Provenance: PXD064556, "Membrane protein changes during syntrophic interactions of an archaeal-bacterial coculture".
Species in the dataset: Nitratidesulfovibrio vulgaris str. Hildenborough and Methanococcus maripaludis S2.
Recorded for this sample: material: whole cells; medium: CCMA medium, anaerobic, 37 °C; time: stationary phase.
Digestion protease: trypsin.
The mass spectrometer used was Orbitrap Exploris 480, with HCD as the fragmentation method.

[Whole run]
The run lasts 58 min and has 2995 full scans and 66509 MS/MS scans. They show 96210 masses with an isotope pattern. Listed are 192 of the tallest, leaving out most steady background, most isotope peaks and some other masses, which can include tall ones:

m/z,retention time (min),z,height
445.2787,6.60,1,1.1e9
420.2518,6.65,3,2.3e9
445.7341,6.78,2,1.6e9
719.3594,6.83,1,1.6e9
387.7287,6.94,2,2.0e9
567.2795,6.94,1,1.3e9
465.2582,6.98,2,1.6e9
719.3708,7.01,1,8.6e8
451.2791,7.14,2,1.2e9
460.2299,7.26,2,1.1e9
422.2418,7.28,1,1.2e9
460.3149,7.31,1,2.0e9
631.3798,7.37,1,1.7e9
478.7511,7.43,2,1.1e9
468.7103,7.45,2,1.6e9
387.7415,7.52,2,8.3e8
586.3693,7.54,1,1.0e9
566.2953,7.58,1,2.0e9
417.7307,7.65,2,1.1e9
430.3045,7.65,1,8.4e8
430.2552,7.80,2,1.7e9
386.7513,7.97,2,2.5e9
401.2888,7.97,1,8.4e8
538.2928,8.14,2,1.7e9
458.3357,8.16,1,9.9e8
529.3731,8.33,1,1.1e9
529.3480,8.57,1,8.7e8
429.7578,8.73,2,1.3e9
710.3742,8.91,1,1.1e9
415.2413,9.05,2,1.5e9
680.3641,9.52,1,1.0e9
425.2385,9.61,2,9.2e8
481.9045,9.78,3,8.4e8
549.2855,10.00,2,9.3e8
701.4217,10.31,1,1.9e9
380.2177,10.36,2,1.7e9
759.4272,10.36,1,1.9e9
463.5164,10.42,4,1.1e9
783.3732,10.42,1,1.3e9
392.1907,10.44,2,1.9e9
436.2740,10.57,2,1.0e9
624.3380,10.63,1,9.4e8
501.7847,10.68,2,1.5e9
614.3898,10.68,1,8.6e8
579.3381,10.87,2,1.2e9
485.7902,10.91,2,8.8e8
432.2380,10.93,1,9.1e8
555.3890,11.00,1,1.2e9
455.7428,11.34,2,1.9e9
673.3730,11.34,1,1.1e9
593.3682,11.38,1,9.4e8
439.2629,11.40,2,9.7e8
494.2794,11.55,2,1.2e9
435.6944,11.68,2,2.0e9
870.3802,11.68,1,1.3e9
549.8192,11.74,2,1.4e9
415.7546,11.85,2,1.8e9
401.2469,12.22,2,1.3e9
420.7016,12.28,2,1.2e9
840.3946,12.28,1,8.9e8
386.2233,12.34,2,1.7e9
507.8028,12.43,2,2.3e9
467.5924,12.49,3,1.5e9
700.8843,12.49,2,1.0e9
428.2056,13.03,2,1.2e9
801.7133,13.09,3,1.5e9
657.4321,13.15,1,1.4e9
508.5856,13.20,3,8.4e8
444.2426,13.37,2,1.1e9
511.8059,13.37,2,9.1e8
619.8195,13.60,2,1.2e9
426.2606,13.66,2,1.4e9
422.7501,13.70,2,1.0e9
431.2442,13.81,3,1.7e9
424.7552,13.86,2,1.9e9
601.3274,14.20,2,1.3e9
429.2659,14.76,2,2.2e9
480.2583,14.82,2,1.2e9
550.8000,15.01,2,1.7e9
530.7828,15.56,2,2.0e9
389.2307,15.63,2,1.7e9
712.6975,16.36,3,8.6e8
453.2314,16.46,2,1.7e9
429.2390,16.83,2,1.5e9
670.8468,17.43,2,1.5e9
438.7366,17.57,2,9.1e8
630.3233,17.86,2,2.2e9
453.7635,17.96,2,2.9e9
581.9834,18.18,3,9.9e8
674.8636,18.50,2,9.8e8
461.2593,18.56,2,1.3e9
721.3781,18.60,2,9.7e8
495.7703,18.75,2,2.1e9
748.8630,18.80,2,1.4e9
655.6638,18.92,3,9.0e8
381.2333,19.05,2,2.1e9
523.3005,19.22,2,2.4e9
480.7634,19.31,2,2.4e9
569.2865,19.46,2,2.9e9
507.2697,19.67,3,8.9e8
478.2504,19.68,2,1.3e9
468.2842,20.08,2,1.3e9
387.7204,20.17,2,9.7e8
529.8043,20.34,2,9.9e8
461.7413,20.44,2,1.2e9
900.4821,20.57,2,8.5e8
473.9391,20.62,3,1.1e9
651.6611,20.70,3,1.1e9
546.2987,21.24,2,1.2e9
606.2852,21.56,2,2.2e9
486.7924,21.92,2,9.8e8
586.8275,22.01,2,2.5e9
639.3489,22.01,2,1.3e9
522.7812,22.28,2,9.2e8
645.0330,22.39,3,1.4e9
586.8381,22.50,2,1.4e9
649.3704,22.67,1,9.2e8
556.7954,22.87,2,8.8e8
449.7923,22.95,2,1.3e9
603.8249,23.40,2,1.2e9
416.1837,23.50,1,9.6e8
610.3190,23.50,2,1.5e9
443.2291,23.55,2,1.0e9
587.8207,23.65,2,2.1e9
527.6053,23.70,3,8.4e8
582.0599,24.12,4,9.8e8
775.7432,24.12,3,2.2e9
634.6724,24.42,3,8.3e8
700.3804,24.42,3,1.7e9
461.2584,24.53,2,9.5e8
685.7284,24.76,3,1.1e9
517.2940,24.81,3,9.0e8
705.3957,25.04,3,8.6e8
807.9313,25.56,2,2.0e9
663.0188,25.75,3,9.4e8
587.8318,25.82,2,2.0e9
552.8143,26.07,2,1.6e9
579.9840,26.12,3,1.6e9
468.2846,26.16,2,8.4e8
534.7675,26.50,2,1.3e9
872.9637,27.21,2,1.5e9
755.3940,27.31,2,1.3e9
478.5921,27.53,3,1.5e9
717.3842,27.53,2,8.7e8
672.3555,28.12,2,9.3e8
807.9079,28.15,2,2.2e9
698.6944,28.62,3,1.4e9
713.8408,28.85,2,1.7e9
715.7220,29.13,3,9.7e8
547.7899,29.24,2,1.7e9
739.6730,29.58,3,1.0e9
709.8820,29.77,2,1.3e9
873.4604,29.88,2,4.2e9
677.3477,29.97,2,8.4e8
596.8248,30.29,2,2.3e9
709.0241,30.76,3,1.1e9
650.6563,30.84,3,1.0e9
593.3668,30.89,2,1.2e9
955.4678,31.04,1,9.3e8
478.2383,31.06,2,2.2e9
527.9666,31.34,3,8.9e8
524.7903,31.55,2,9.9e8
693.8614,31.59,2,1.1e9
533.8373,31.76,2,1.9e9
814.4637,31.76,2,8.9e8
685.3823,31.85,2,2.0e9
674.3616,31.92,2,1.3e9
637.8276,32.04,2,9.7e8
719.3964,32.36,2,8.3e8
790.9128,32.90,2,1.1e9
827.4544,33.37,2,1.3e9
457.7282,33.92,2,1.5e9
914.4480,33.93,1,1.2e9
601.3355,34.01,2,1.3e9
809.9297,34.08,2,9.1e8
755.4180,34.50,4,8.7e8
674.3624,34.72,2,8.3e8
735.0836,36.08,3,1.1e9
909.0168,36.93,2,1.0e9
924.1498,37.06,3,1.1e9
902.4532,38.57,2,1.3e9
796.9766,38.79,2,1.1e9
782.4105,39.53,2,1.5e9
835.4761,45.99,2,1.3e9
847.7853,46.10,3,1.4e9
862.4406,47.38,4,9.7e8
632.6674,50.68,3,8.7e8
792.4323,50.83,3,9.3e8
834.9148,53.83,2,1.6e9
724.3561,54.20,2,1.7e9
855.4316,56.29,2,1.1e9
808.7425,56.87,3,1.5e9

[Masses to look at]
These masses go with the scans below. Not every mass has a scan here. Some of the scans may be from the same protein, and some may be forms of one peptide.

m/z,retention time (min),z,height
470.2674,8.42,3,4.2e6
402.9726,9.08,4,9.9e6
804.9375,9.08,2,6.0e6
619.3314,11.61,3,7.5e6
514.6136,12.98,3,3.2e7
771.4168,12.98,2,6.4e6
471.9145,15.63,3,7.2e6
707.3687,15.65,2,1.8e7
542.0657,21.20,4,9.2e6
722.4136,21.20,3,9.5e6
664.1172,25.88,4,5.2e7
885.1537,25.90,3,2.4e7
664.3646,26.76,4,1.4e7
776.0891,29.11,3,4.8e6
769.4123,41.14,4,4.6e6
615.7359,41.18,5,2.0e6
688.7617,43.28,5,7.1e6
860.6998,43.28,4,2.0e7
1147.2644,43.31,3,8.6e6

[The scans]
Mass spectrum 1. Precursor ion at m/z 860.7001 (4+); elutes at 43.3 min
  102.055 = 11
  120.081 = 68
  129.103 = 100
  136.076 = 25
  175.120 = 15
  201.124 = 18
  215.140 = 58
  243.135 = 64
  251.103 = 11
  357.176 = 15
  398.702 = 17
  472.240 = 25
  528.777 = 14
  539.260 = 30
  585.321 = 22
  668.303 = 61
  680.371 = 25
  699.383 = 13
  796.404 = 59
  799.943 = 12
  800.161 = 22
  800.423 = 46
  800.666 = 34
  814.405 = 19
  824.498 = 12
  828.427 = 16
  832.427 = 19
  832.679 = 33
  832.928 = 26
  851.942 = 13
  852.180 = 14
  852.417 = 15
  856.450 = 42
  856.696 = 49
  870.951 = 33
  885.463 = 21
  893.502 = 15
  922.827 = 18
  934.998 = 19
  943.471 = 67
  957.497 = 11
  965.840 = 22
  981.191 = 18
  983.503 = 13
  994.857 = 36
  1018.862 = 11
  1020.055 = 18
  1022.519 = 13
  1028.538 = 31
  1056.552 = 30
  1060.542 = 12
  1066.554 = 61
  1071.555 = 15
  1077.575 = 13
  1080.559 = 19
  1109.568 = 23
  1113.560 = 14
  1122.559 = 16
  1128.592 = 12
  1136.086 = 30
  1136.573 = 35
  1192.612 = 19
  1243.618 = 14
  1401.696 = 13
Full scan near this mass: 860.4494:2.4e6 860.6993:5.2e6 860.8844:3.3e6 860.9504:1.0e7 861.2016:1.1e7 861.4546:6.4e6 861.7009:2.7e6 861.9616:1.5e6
Assigned peaks: 175.12 = y1 +R, 539.26 = y5, 668.30 = y6 +E, 796.40 = y7 +K, 398.70 = y7^2+, 943.47 = y8 +F, 472.24 = y8^2+, 1056.55 = y9 +I, 528.78 = y9^2+, 585.32 = y10^2+ +I, 699.38 = y12^2+ +VE, 814.41 = y14^2+ +DD, 870.95 = y15^2+ +I, 935.00 = y16^2+ +K, 1020.06 = y18^2+ +GL, 680.37 = y18^3+, 1077.58 = y19^2+ +D, 922.83 = y24^3+, 965.84 = y25^3+ +E, 994.86 = y26^3+ +S, 1028.54 = y27^3+ +T, 1066.55 = y28^3+ +N, 800.16 = y28^4+, 1109.57 = y29^3+ +E, 832.43 = y29^4+, 243.14 = b2 +IE, 357.18 = b3 +N, 1401.70 = b12, 1071.56 = b19^2+, 1136.09 = b20^2+ +E, 1192.61 = b21^2+ +I, 215.14 = a2, 856.45 = parent-NH3^4+, 102.06 = immonium E, 120.08 = immonium F, 136.08 = immonium Y, 832.68 = y29^4+ 13C, 832.93 = y29^4+ 13C2, 856.70 = parent-NH3^4+ 13C
Top hit: IENTSELEKELDGLKIDDVEIIFKESGGYR
Estimated probability: 99%
Protein: 2,3-bisphosphoglycerate-independent phosphoglycerate mutase (apgM, Q6LXB3, Methanococcus maripaludis)

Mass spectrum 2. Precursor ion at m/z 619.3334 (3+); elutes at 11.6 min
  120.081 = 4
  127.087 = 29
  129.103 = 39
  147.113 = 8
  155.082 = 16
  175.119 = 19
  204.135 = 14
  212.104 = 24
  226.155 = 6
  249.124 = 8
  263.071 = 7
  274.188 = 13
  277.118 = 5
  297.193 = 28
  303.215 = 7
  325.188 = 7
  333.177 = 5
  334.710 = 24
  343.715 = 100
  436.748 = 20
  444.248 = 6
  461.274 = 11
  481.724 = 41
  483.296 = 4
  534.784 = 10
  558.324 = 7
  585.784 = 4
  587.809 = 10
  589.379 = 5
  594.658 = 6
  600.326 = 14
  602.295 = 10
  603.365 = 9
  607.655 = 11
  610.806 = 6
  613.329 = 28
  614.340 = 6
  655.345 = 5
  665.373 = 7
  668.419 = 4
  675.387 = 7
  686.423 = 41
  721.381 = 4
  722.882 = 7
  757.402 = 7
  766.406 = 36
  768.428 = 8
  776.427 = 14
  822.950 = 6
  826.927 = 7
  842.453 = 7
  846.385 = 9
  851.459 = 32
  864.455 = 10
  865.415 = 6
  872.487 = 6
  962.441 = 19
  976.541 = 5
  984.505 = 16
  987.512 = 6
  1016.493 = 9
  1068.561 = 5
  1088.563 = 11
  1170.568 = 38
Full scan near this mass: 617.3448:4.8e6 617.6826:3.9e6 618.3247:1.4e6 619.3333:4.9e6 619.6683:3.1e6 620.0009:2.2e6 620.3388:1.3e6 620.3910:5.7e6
Assigned peaks: 147.11 = y1 +K, 204.14 = y2 +G, 333.18 = y3 +E, 461.27 = y4 +K, 686.42 = y6 +PK, 343.72 = y6^2+, 872.49 = y8 +AD, 436.75 = y8^2+, 987.51 = y9 +D, 1088.56 = y10 +T, 665.37 = y12^2+ +KI, 722.88 = y13^2+ +D, 766.41 = y14^2+ +S, 822.95 = y15^2+ +L, 851.46 = y16^2+ +G, 600.33 = y17^3+ +P, 155.08 = b2 +GP, 212.10 = b3 +G, 325.19 = b4 +L, 655.35 = b7 +SDK, 768.43 = b8 +I, 984.51 = b10 +TD, 1170.57 = b12 +AD, 585.78 = b12^2+, 826.93 = b16^2+, 129.10 = y1-H2O, 444.25 = y4-NH3, 334.71 = y6-H2O^2+, 757.40 = y14-H2O^2+, 842.45 = y16-H2O^2+, 127.09 = a2, 297.19 = a4, 613.33 = parent-H2O^3+, 226.16 = internal-PK, 483.30 = internal-PKKE
Top hit: GPGLSDKITDADPKKEGK
Estimated probability: 99%
Protein: 2,3-bisphosphoglycerate-independent phosphoglycerate mutase (apgM, Q6LXB3, Methanococcus maripaludis)

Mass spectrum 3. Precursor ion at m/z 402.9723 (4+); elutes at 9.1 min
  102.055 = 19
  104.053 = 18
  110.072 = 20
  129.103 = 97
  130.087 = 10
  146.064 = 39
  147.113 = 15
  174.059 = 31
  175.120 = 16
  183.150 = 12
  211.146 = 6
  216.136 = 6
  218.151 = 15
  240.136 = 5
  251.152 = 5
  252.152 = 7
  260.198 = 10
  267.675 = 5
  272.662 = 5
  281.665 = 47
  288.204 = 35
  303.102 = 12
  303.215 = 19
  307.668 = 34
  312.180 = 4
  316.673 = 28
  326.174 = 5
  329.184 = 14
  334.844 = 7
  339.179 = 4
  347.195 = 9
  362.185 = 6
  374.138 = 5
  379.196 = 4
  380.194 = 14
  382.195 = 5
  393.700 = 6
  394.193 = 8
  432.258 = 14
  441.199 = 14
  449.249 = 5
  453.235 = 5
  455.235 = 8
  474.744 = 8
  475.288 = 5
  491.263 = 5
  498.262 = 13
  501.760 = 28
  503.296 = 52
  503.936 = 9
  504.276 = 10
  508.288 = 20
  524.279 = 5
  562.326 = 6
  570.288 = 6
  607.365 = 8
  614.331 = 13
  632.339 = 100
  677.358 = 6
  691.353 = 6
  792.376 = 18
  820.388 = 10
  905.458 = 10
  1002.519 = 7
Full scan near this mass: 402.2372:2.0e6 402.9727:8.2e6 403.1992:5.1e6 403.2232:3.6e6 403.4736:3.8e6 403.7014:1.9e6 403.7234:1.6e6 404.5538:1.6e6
Assigned peaks: 147.11 = y1 +K, 218.15 = y2 +A, 347.20 = y3 +E, 475.29 = y4 +K, 562.33 = y5 +S, 281.67 = y5^2+, 677.36 = y6 +D, 339.18 = y6^2+, 792.38 = y7 +D, 905.46 = y8 +L, 453.24 = y8^2+, 1002.52 = y9 +P, 501.76 = y9^2+, 334.84 = y9^3+, 570.29 = y10^2+ +H, 691.35 = y12^2+ +EI, 503.94 = y13^3+ +K, 607.37 = b5, 524.28 = b9^2+, 129.10 = y1-H2O, 130.09 = y1-NH3, 329.18 = y3-H2O, 272.66 = y5-H2O^2+, 211.15 = b2-NH3, 326.17 = internal-PLD, 362.19 = internal-EIH-H2O, 380.19 = internal-EIH, 441.20 = internal-PLDD, 508.29 = internal-KEIH, 102.06 = immonium E, 110.07 = immonium H
Top hit: VKEIHPLDDSKEAK
Estimated probability: 99%
Protein: 2,3-bisphosphoglycerate-independent phosphoglycerate mutase (apgM, Q6LXB3, Methanococcus maripaludis)

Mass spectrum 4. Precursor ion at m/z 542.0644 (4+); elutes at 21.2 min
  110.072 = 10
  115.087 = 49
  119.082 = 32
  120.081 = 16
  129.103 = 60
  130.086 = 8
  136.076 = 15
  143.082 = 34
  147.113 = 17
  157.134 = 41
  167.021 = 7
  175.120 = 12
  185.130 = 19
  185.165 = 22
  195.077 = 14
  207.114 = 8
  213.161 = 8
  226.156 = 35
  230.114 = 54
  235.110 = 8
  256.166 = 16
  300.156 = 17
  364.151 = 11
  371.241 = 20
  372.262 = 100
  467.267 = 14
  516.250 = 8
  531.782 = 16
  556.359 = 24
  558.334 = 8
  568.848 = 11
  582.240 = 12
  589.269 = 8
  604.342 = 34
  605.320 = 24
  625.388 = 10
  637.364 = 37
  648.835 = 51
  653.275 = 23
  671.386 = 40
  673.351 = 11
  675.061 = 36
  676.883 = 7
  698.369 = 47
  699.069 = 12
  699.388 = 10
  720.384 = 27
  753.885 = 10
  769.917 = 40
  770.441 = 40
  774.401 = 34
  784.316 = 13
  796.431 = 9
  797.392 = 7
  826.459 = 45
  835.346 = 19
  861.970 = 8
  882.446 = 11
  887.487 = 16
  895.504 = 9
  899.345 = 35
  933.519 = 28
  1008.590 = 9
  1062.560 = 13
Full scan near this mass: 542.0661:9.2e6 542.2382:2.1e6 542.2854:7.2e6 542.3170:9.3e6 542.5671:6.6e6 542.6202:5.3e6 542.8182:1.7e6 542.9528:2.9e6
Assigned peaks: 147.11 = y1 +K, 372.26 = y3 +PK, 673.35 = y6 +DAD, 774.40 = y7 +T, 887.49 = y8 +I, 604.34 = y17^3+, 637.36 = y18^3+ +V, 675.06 = y19^3+ +L, 143.08 = b2 +AA, 256.17 = b3 +L, 129.10 = y1-H2O, 130.09 = y1-NH3, 115.09 = a2
Top hit: AALVLRGPGLSDKITDADPKK
Estimated probability: 90%
Protein: 2,3-bisphosphoglycerate-independent phosphoglycerate mutase (apgM, Q6LXB3, Methanococcus maripaludis)
Likely co-fragmented peptide: TQVSFEYVDGKPVR (3+, m/z 542.29): 175.12 = y1, 230.11 = b2, 371.24 = y3, 556.36 = y5, 671.39 = y6, 933.52 = y8, 1062.56 = y9

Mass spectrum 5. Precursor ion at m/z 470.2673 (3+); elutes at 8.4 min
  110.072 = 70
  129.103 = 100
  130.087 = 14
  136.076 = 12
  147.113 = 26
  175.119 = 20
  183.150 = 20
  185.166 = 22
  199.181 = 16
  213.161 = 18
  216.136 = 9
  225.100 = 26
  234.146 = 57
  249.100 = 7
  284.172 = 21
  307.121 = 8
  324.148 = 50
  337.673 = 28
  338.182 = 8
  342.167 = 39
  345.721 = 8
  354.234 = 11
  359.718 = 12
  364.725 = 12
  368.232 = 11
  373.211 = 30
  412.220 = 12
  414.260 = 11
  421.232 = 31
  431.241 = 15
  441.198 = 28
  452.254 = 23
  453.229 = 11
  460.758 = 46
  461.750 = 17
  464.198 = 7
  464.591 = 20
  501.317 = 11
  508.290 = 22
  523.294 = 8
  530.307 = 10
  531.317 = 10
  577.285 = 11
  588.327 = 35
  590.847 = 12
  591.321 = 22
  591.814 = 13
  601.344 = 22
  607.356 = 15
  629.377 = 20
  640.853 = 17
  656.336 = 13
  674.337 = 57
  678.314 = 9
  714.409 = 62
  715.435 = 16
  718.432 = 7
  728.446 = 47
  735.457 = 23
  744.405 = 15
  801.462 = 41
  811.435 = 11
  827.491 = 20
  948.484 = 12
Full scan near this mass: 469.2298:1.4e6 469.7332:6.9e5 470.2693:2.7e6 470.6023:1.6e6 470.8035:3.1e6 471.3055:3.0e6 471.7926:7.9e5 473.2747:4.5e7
Assigned peaks: 147.11 = y1 +K, 234.15 = y2 +S, 464.20 = y4 +DD, 577.29 = y5 +L, 674.34 = y6 +P, 337.67 = y6^2+, 591.32 = y10^2+, 640.85 = y11^2+ +V, 735.46 = b6, 368.23 = b6^2+, 588.33 = b10^2+, 129.10 = y1-H2O, 130.09 = y1-NH3, 216.14 = y2-H2O, 656.34 = y6-H2O, 718.43 = b6-NH3, 359.72 = b6-NH3^2+, 464.59 = parent-NH3^3+, 441.20 = internal-PLDD, 508.29 = internal-KEIH, 110.07 = immonium H
Top hit: KVKEIHPLDDSK
Estimated probability: 99%
Protein: 2,3-bisphosphoglycerate-independent phosphoglycerate mutase (apgM, Q6LXB3, Methanococcus maripaludis)

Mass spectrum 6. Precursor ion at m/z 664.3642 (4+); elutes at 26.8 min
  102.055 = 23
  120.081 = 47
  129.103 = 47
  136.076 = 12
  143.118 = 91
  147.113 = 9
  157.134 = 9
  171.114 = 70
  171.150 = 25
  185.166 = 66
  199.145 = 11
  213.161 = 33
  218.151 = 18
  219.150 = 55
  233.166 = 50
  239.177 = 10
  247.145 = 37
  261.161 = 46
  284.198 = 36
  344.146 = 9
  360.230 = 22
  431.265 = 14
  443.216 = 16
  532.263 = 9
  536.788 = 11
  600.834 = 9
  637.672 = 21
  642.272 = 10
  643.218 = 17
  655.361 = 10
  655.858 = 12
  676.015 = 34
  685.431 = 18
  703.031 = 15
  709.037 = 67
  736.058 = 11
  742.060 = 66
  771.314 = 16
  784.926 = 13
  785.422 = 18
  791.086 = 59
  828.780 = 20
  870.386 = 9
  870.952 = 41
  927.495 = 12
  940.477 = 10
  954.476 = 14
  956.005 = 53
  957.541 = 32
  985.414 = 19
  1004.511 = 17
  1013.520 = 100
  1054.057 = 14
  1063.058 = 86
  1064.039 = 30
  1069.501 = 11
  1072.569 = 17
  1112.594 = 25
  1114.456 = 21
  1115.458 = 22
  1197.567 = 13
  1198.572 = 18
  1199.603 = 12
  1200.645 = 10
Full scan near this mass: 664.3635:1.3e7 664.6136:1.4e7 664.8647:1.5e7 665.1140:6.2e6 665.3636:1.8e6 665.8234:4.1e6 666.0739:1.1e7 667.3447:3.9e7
Assigned peaks: 147.11 = y1 +K, 218.15 = y2 +A, 685.43 = y6, 957.54 = y9 +GNT, 1072.57 = y10 +N(deam), 536.79 = y10^2+, 600.83 = y11^2+ +K, 784.93 = y14^2+ +RPD, 870.95 = y16^2+ +GD, 927.50 = y17^2+ +L, 956.01 = y18^2+ +G, 637.67 = y18^3+, 1013.52 = y19^2+ +D, 676.02 = y19^3+, 1063.06 = y20^2+ +V, 709.04 = y20^3+, 1112.59 = y21^2+ +V, 742.06 = y21^3+, 791.09 = y22^3+ +F, 828.78 = y23^3+ +I, 171.11 = b2 +AV, 284.20 = b3 +I, 431.27 = b4 +F, 129.10 = y1-H2O, 1004.51 = y19-H2O^2+, 1054.06 = y20-H2O^2+, 143.12 = a2, 171.15 = internal-VV-CO, 185.17 = internal-VI-CO, 199.15 = internal-VV, 213.16 = internal-VI, 219.15 = internal-FV-CO, 233.17 = internal-IF-CO, 247.15 = internal-FV, 261.16 = internal-IF, 360.23 = internal-VIF, 102.06 = immonium E, 120.08 = immonium F, 785.42 = y14^2+ 13C
Top hit: AVIFVVDGLGDRPDKN(deam)GNTPLKEAK
Estimated probability: 98%
Protein: 2,3-bisphosphoglycerate-independent phosphoglycerate mutase (apgM, Q6LXB3, Methanococcus maripaludis)

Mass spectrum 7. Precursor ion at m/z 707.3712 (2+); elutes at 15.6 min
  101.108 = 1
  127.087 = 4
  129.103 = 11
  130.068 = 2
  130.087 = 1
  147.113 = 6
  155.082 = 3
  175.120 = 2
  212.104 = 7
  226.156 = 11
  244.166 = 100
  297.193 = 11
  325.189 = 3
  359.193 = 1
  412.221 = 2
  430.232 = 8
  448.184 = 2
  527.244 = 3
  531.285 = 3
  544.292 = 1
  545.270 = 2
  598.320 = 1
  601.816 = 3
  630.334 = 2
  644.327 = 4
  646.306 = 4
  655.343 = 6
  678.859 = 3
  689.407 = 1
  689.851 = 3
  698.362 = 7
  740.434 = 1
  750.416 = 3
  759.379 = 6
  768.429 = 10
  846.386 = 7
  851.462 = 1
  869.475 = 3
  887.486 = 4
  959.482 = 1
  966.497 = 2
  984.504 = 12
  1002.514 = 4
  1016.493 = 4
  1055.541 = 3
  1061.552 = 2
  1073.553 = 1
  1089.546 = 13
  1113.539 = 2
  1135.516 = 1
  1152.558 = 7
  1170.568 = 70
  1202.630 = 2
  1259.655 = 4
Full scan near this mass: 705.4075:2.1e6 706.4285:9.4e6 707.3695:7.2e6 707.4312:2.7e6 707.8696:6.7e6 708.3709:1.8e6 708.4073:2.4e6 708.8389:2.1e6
Relative to scan 2, the neutral mass is about 442.25 Da lighter. Recurring here: that scan's b2, b3, b4, b7, b8, b10, b12 and y1. Shifted by that mass, divided by the ion's charge: that scan's y6 to 244.17 (y2 here), y8 to 430.23 (y4 here), y10 to 646.31 (y6 here), y15^2+ to 601.82 (y11^2+ here), y16^2+ to 630.33 (y12^2+ here).
Assigned peaks: 147.11 = y1 +K, 244.17 = y2 +P, 359.19 = y3 +D, 430.23 = y4 +A, 646.31 = y6 +TD, 887.49 = y8 +KI, 1002.51 = y9 +D, 1089.55 = y10 +S, 1202.63 = y11 +L, 601.82 = y11^2+, 1259.66 = y12 +G, 630.33 = y12^2+, 678.86 = y13^2+ +P, 155.08 = b2 +GP, 212.10 = b3 +G, 325.19 = b4 +L, 412.22 = b5 +S, 527.24 = b6 +D, 655.34 = b7 +K, 768.43 = b8 +I, 869.48 = b9 +T, 984.50 = b10 +D, 1055.54 = b11 +A, 1170.57 = b12 +D, 129.10 = y1-H2O, 130.09 = y1-NH3, 226.16 = y2-H2O, 750.42 = b8-H2O, 851.46 = b9-H2O, 966.50 = b10-H2O, 1152.56 = b12-H2O, 127.09 = a2, 297.19 = a4, 740.43 = a8, 698.36 = parent-H2O^2+, 598.32 = internal-PGLSDK, 101.11 = immonium K
Top hit: GPGLSDKITDADPK
Estimated probability: 99%
Protein: 2,3-bisphosphoglycerate-independent phosphoglycerate mutase (apgM, Q6LXB3, Methanococcus maripaludis)

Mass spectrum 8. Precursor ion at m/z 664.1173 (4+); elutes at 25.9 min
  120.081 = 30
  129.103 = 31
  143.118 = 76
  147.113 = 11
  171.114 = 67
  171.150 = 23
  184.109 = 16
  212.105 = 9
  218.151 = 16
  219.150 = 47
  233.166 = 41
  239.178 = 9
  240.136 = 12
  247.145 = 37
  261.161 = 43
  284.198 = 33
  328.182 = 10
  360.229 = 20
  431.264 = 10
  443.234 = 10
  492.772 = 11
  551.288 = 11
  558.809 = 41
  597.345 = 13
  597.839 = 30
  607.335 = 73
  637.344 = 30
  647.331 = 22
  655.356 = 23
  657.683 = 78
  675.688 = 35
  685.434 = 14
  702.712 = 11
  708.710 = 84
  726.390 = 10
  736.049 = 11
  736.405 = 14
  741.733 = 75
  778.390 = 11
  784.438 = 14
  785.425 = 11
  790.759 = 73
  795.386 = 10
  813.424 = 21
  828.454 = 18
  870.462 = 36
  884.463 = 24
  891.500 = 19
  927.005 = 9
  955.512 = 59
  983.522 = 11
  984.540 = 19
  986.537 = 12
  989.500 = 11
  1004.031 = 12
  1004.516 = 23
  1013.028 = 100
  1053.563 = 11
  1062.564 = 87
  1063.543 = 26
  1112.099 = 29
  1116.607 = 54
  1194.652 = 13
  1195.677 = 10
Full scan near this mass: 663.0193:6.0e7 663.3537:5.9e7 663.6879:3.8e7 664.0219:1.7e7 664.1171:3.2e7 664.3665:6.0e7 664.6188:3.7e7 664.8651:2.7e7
Against scan 6, the neutral mass is about 0.99 Da lighter. The peaks in common include that scan's b2, b3, b4, y1, y2 and y6. Shifted by that mass, divided by the ion's charge: that scan's y14^2+ to 784.44, y16^2+ to 870.46, y17^2+ to 927.01, y18^2+ to 955.51, y18^3+ to 637.34.
Assigned peaks: 147.11 = y1 +K, 218.15 = y2 +A, 685.43 = y6, 784.44 = y14^2+, 870.46 = y16^2+ +GD, 927.01 = y17^2+ +L, 955.51 = y18^2+ +G, 637.34 = y18^3+, 1013.03 = y19^2+ +D, 675.69 = y19^3+, 1062.56 = y20^2+ +V, 708.71 = y20^3+, 1112.10 = y21^2+ +V, 741.73 = y21^3+, 790.76 = y22^3+ +F, 828.45 = y23^3+ +I, 171.11 = b2 +AV, 284.20 = b3 +I, 431.26 = b4 +F, 129.10 = y1-H2O, 1053.56 = y10-H2O, 1004.03 = y19-H2O^2+, 1004.52 = y19-NH3^2+, 143.12 = a2, 219.15 = internal-FV-CO, 233.17 = internal-IF-CO, 247.15 = internal-FV, 261.16 = internal-IF, 360.23 = internal-VIF, 120.08 = immonium F
Top hit: AVIFVVDGLGDRPDKNGNTPLKEAK
Estimated probability: 99%
Protein: 2,3-bisphosphoglycerate-independent phosphoglycerate mutase (apgM, Q6LXB3, Methanococcus maripaludis)
Likely co-fragmented peptide: EMEKYIPIVASAHETIR (3+, m/z 663.02): 655.36 = y5, 726.39 = y6, 813.42 = y7, 884.46 = y8

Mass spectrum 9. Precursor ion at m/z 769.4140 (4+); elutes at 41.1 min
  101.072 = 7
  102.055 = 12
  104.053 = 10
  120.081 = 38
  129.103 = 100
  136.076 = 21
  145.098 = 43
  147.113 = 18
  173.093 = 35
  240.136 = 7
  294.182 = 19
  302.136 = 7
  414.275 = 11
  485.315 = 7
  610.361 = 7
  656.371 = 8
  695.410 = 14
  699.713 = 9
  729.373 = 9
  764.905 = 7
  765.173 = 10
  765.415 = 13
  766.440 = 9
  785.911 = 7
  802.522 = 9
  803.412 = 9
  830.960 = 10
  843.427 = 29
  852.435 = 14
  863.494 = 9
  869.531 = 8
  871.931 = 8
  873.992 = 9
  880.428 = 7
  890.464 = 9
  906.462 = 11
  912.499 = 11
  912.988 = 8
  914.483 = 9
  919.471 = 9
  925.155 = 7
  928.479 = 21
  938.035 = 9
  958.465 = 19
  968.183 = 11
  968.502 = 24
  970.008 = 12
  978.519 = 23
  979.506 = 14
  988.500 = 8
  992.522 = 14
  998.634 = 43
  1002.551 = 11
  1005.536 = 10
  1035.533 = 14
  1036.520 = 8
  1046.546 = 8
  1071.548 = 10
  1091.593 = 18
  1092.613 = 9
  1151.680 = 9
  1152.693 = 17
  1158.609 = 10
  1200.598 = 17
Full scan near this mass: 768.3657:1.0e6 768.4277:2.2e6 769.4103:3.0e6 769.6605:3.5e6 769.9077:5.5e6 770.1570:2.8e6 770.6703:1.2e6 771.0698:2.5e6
Assigned peaks: 147.11 = y1 +K, 294.18 = y2 +F, 863.49 = y7, 978.52 = y8 +D, 1091.59 = y9 +I, 610.36 = y10^2+ +K, 695.41 = y12^2+ +GL, 873.99 = y15^2+ +ELD, 938.04 = y16^2+ +K, 1002.55 = y17^2+ +E, 958.47 = b9, 1071.55 = b10 +L, 1200.60 = b11 +E, 729.37 = b13^2+ +KE, 785.91 = b14^2+ +L, 843.43 = b15^2+ +D, 871.93 = b16^2+ +G, 928.48 = b17^2+ +L, 992.52 = b18^2+ +K, 699.71 = b19^3+ +I, 852.44 = b23^3+, 129.10 = y1-H2O, 1158.61 = y20-NH3^2+, 919.47 = b17-H2O^2+, 101.07 = a2, 764.91 = parent-H2O^4+, 102.06 = immonium E, 120.08 = immonium F
Top hit: AGRIENTSELEKELDGLKIDDVEIIFK
Estimated probability: 99%
Protein: 2,3-bisphosphoglycerate-independent phosphoglycerate mutase (apgM, Q6LXB3, Methanococcus maripaludis)
Likely co-fragmented peptide: TAEEVTKFVMDYEEFEKPVTAATVLVK (4+, m/z 769.40): 173.09 = b2, 302.14 = b3, 906.46 = b8, 998.63 = y10, 1005.54 = b9

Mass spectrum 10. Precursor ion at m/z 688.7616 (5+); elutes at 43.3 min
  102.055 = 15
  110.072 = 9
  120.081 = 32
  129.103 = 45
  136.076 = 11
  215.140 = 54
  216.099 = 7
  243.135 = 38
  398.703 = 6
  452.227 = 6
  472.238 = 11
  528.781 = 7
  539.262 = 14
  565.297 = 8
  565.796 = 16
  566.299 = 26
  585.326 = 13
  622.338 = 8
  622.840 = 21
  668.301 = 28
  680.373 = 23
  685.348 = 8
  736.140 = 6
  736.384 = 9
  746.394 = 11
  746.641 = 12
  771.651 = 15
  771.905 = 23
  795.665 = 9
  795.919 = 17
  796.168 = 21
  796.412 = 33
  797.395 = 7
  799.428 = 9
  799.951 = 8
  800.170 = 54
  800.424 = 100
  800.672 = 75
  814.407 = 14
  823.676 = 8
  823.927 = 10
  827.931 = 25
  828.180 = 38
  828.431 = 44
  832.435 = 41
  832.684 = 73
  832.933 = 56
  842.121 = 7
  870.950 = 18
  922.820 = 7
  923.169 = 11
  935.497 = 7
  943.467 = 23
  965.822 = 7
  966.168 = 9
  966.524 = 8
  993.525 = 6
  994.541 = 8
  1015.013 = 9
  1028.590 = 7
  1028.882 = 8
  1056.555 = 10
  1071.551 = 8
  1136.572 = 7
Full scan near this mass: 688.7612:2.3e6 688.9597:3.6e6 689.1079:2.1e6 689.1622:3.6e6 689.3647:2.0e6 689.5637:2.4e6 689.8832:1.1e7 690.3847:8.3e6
The same neutral mass as scan 1, at another charge and at about the same time. The peaks in common include that scan's y8^2+, y9, y9^2+, y10^2+, y14^2+, y15^2+, y18^3+ and y24^3+.
Assigned peaks: 452.23 = y4, 539.26 = y5 +S, 668.30 = y6 +E, 398.70 = y7^2+ +K, 943.47 = y8 +F, 472.24 = y8^2+, 1056.56 = y9 +I, 528.78 = y9^2+, 585.33 = y10^2+ +I, 814.41 = y14^2+, 870.95 = y15^2+ +I, 680.37 = y18^3+ +GLK, 799.43 = y21^3+ +ELD, 842.12 = y22^3+ +K, 922.82 = y24^3+ +LE, 243.14 = b2 +IE, 1071.55 = b19^2+, 215.14 = a2, 685.35 = parent-NH3^5+, 102.06 = immonium E, 120.08 = immonium F, 136.08 = immonium Y
Top hit: IENTSELEKELDGLKIDDVEIIFKESGGYR
Estimated probability: 99%
Protein: 2,3-bisphosphoglycerate-independent phosphoglycerate mutase (apgM, Q6LXB3, Methanococcus maripaludis)

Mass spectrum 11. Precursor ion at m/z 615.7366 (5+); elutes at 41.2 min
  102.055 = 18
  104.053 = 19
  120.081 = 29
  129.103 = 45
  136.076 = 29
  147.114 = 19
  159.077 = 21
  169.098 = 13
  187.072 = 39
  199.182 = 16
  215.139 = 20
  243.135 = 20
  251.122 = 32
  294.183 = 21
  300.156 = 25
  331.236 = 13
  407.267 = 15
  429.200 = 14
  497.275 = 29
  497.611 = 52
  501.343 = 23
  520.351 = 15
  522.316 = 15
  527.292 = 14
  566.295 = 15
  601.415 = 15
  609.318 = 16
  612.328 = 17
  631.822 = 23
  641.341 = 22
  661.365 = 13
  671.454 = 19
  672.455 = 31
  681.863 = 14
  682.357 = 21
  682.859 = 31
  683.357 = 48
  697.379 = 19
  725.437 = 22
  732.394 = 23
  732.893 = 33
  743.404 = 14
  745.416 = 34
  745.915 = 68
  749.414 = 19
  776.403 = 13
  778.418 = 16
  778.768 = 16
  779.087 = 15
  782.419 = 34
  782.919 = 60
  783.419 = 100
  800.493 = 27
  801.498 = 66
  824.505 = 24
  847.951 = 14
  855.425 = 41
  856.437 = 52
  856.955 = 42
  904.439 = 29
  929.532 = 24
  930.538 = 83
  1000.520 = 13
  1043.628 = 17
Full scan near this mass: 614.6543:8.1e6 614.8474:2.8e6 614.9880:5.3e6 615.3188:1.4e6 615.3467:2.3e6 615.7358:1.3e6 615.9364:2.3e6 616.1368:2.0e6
Assigned peaks: 147.11 = y1 +K, 294.18 = y2 +F, 407.27 = y3 +I, 520.35 = y4 +I, 749.41 = y19^3+, 778.42 = y20^3+ +S, 527.29 = b5, 641.34 = b6 +N, 776.40 = b21^3+, 129.10 = y1-H2O, 612.33 = parent-NH3^5+, 102.06 = immonium E, 120.08 = immonium F
Top hit: AGRIENTSELEKELDGLKIDDVEIIFK
Estimated probability: 90%
Protein: 2,3-bisphosphoglycerate-independent phosphoglycerate mutase (apgM, Q6LXB3, Methanococcus maripaludis)
Likely co-fragmented peptide: DALEEAVGLALK (2+, m/z 614.85): 187.07 = b2, 300.16 = b3, 331.24 = y3, 429.20 = b4, 501.34 = y5, 800.49 = y8, 929.53 = y9

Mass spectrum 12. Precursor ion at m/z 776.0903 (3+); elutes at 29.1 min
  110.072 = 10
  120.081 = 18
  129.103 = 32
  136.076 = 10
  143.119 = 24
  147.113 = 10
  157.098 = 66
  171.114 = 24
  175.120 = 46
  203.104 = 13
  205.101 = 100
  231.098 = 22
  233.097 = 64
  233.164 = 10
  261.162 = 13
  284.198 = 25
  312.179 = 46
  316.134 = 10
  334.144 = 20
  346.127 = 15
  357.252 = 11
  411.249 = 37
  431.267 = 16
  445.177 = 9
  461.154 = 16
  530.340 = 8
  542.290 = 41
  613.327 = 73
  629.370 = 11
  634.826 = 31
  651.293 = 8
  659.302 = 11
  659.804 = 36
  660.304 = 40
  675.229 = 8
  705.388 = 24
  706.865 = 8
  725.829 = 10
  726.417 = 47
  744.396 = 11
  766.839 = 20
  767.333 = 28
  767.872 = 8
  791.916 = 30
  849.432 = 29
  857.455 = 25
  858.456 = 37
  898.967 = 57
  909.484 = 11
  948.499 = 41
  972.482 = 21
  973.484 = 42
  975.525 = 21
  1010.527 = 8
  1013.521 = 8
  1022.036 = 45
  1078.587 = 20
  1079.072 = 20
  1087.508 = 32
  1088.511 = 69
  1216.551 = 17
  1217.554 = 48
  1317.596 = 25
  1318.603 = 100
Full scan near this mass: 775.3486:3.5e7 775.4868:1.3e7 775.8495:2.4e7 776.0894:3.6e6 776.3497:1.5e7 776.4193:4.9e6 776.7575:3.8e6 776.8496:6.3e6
Against scan 6, this peptide measures about 328.18 Da lighter. Shared peaks include that scan's b2, b3, b4 and y1. Moved by the same mass, divided by the ion's charge: scan 6's y6 to 357.25 (y3 here), y9 to 629.37 (y6 here), y10 to 744.40 (y7 here), y16^2+ to 706.87 (y13^2+ here), y18^2+ to 791.92 (y15^2+ here).
Assigned peaks: 147.11 = y1 +K, 357.25 = y3 +PL, 629.37 = y6 +GNT, 744.40 = y7 +N(deam), 706.87 = y13^2+, 791.92 = y15^2+ +GL, 849.43 = y16^2+ +D, 898.97 = y17^2+ +V, 948.50 = y18^2+ +V, 1022.04 = y19^2+ +F, 1078.59 = y20^2+ +I, 171.11 = b2 +AV, 284.20 = b3 +I, 431.27 = b4 +F, 530.34 = b5 +V, 129.10 = y1-H2O, 1013.52 = y19-NH3^2+, 726.42 = b7-H2O, 613.33 = b12-NH3^2+, 143.12 = a2, 120.08 = immonium F
Top hit: AVIFVVDGLGDRPDKN(deam)GNTPLK
Estimated probability: 85%
Protein: 2,3-bisphosphoglycerate-independent phosphoglycerate mutase (apgM, Q6LXB3, Methanococcus maripaludis)

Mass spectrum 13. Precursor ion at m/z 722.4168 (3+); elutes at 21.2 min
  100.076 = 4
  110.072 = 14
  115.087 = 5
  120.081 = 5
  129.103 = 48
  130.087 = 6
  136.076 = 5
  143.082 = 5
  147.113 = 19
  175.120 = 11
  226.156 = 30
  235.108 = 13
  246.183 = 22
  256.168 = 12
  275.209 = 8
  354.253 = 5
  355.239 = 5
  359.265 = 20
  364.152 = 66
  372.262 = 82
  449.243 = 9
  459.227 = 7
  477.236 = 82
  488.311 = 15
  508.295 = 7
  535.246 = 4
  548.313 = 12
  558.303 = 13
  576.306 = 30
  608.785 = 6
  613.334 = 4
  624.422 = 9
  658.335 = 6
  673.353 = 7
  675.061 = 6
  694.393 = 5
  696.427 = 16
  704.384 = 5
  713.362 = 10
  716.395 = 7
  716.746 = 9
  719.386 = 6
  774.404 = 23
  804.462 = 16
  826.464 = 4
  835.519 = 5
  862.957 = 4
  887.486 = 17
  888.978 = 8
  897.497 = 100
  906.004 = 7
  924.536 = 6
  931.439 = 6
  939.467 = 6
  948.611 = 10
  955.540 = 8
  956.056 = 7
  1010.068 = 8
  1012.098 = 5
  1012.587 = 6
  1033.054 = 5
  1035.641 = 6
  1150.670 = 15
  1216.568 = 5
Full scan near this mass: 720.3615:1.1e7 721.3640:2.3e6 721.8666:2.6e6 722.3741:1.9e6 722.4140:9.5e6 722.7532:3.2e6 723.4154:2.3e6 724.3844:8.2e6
The same neutral mass as scan 4, in a different charge state and at about the same time. Shared peaks include that scan's b2, b3, y1, y3, y6, y7, y8 and y19^3+.
Assigned peaks: 147.11 = y1 +K, 275.21 = y2 +K, 372.26 = y3 +P, 673.35 = y6 +DAD, 774.40 = y7 +T, 887.49 = y8 +I, 508.30 = y9^2+ +K, 906.00 = y17^2+, 955.54 = y18^2+ +V, 1012.10 = y19^2+ +L, 675.06 = y19^3+, 143.08 = b2 +AA, 256.17 = b3 +L, 355.24 = b4 +V, 624.42 = b6 +LR, 835.52 = b9 +GPG, 948.61 = b10 +L, 1035.64 = b11 +S, 1150.67 = b12 +D, 696.43 = b14^2+ +KI, 804.46 = b16^2+ +TD, 897.50 = b18^2+ +AD, 1010.07 = b20^2+ +PK, 129.10 = y1-H2O, 130.09 = y1-NH3, 354.25 = y3-H2O, 888.98 = b18-NH3^2+, 115.09 = a2, 716.75 = parent-NH3^3+, 226.16 = internal-PK
Top hit: AALVLRGPGLSDKITDADPKK
Estimated probability: 99%
Protein: 2,3-bisphosphoglycerate-independent phosphoglycerate mutase (apgM, Q6LXB3, Methanococcus maripaludis)

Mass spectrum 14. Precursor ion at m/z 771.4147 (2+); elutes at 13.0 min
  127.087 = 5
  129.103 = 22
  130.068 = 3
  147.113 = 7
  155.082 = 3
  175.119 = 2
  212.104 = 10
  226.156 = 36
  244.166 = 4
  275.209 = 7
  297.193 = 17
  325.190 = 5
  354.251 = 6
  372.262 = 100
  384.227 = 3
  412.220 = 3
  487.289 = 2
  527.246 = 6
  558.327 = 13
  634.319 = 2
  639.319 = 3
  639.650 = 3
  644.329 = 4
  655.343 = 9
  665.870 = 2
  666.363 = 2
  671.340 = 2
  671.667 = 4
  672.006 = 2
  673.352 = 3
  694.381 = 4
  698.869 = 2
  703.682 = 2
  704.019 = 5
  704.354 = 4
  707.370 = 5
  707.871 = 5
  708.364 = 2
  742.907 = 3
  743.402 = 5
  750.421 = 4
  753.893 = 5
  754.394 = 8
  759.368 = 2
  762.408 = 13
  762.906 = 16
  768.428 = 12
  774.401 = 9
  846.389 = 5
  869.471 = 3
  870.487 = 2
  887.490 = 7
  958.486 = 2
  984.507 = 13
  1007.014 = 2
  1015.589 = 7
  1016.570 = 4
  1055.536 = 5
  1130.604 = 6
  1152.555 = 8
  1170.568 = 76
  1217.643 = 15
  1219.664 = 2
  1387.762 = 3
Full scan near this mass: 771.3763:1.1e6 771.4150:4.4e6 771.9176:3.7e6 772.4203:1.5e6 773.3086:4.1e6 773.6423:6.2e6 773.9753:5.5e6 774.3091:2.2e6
Against scan 7, this peptide measures about 128.09 Da heavier. The peaks in common include scan 7's b6, b7, b8, b9, b10, b11, b12 and y1. Shifted by that mass: scan 7's y2 to 372.26 (y3 here), y3 to 487.29 (y4 here), y4 to 558.33 (y5 here), y6 to 774.40 (y7 here), y8 to 1015.59 (y9 here).
Assigned peaks: 147.11 = y1 +K, 275.21 = y2 +K, 372.26 = y3 +P, 487.29 = y4 +D, 558.33 = y5 +A, 673.35 = y6 +D, 774.40 = y7 +T, 887.49 = y8 +I, 1015.59 = y9 +K, 1130.60 = y10 +D, 1217.64 = y11 +S, 665.87 = y12^2+ +L, 1387.76 = y13 +G, 694.38 = y13^2+, 742.91 = y14^2+ +P, 155.08 = b2 +GP, 212.10 = b3 +G, 325.19 = b4 +L, 412.22 = b5 +S, 527.25 = b6 +D, 655.34 = b7 +K, 768.43 = b8 +I, 869.47 = b9 +T, 984.51 = b10 +D, 1055.54 = b11 +A, 1170.57 = b12 +D, 634.32 = b13^2+ +P, 129.10 = y1-H2O, 354.25 = y3-H2O, 750.42 = b8-H2O, 1152.56 = b12-H2O, 127.09 = a2, 297.19 = a4, 384.23 = a5, 762.41 = parent-H2O^2+, 762.91 = parent-NH3^2+, 226.16 = internal-PK
Top hit: GPGLSDKITDADPKK
Estimated probability: 99%
Protein: 2,3-bisphosphoglycerate-independent phosphoglycerate mutase (apgM, Q6LXB3, Methanococcus maripaludis)

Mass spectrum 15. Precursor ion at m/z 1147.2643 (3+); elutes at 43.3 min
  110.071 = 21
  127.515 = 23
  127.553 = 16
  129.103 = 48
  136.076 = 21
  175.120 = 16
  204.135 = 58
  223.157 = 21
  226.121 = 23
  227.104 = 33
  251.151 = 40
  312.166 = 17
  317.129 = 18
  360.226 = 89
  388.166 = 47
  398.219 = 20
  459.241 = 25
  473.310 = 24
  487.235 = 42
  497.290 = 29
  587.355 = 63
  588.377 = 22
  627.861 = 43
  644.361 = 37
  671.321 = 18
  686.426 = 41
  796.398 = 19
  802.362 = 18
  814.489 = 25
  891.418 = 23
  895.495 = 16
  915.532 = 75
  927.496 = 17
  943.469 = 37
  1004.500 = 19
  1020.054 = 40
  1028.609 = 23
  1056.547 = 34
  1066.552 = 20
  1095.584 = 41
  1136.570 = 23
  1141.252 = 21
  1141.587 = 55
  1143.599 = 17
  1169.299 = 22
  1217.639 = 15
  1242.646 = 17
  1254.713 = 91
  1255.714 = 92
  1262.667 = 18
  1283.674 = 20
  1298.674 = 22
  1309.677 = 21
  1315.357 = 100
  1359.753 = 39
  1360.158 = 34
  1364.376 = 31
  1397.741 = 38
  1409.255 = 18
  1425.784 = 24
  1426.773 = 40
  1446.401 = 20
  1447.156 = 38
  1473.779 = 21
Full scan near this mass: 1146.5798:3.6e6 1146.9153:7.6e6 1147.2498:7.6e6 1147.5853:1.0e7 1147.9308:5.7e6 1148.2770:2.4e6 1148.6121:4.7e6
The same neutral mass as scan 1, at another charge and at about the same time. Shared peaks include that scan's y1, y7, y8, y9, y18^2+ and y28^3+.
Assigned peaks: 175.12 = y1 +R, 796.40 = y7, 943.47 = y8 +F, 1056.55 = y9 +I, 1298.67 = y11 +EI, 1397.74 = y12 +V, 1020.05 = y18^2+, 1262.67 = y22^2+, 1066.55 = y28^3+, 1141.25 = parent-H2O^3+, 1141.59 = parent-NH3^3+, 136.08 = immonium Y
Top hit: IENTSELEKELDGLKIDDVEIIFKESGGYR
Estimated probability: 90%
Protein: 2,3-bisphosphoglycerate-independent phosphoglycerate mutase (apgM, Q6LXB3, Methanococcus maripaludis)

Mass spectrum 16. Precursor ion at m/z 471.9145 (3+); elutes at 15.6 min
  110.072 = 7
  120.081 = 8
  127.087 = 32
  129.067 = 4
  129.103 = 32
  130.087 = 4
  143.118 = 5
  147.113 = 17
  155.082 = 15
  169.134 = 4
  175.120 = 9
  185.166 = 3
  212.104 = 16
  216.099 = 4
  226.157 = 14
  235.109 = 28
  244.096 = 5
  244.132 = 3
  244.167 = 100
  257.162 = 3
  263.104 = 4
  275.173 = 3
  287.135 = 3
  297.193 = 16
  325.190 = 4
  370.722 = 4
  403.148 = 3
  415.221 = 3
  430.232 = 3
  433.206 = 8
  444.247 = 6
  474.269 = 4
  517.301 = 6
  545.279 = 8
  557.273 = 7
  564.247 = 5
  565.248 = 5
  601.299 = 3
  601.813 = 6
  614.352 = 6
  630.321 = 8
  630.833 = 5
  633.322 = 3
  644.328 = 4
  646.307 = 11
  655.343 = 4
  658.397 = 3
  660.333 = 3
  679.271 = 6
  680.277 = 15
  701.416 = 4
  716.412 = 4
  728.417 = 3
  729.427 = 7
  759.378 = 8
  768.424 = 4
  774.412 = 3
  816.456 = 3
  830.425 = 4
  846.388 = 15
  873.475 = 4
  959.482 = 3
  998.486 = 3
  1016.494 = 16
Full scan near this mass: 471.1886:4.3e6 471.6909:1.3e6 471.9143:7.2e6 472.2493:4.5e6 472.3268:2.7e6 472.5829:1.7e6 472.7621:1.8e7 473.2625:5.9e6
The same neutral mass as scan 7, in a different charge state and at about the same time. Recurring here: scan 7's b4, b7, b8, y1, y2, y4, y6 and y11^2+.
Assigned peaks: 147.11 = y1 +K, 244.17 = y2 +P, 430.23 = y4 +AD, 646.31 = y6 +TD, 444.25 = y8^2+ +KI, 545.28 = y10^2+ +SD, 601.81 = y11^2+ +L, 155.08 = b2 +GP, 212.10 = b3 +G, 325.19 = b4 +L, 655.34 = b7 +SDK, 768.42 = b8 +I, 129.10 = y1-H2O, 130.09 = y1-NH3, 226.16 = y2-H2O, 127.09 = a2, 297.19 = a4, 244.13 = internal-DK, 403.15 = internal-TDAD
Top hit: GPGLSDKITDADPK
Estimated probability: 99%
Protein: 2,3-bisphosphoglycerate-independent phosphoglycerate mutase (apgM, Q6LXB3, Methanococcus maripaludis)

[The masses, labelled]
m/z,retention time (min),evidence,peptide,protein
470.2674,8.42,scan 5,KVKEIHPLDDSK,apgM
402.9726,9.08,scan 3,VKEIHPLDDSKEAK,apgM
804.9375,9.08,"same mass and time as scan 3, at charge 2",VKEIHPLDDSKEAK,apgM
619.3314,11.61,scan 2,GPGLSDKITDADPKKEGK,apgM
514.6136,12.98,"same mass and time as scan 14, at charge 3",GPGLSDKITDADPKK,apgM
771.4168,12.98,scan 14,GPGLSDKITDADPKK,apgM
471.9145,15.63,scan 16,GPGLSDKITDADPK,apgM
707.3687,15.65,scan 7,GPGLSDKITDADPK,apgM
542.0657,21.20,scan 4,AALVLRGPGLSDKITDADPKK,apgM
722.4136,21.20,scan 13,AALVLRGPGLSDKITDADPKK,apgM
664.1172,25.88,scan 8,AVIFVVDGLGDRPDKNGNTPLKEAK,apgM
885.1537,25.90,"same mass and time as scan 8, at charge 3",AVIFVVDGLGDRPDKNGNTPLKEAK,apgM
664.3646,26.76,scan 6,AVIFVVDGLGDRPDKN(deam)GNTPLKEAK,apgM
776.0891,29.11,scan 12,AVIFVVDGLGDRPDKN(deam)GNTPLK,apgM
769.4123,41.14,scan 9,AGRIENTSELEKELDGLKIDDVEIIFK,apgM
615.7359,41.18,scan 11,AGRIENTSELEKELDGLKIDDVEIIFK,apgM
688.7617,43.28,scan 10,IENTSELEKELDGLKIDDVEIIFKESGGYR,apgM
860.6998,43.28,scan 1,IENTSELEKELDGLKIDDVEIIFKESGGYR,apgM
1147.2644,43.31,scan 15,IENTSELEKELDGLKIDDVEIIFKESGGYR,apgM

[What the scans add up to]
- Scans 1, 2, 3, 4, 5, 6, 7, 8, 9, 10, 11, 12, 13, 14, 15 and 16: 10 peptides of 2,3-bisphosphoglycerate-independent phosphoglycerate mutase (apgM, Q6LXB3, Methanococcus maripaludis). These scans cover residues 3-27 and 110-181 of its 406 residues.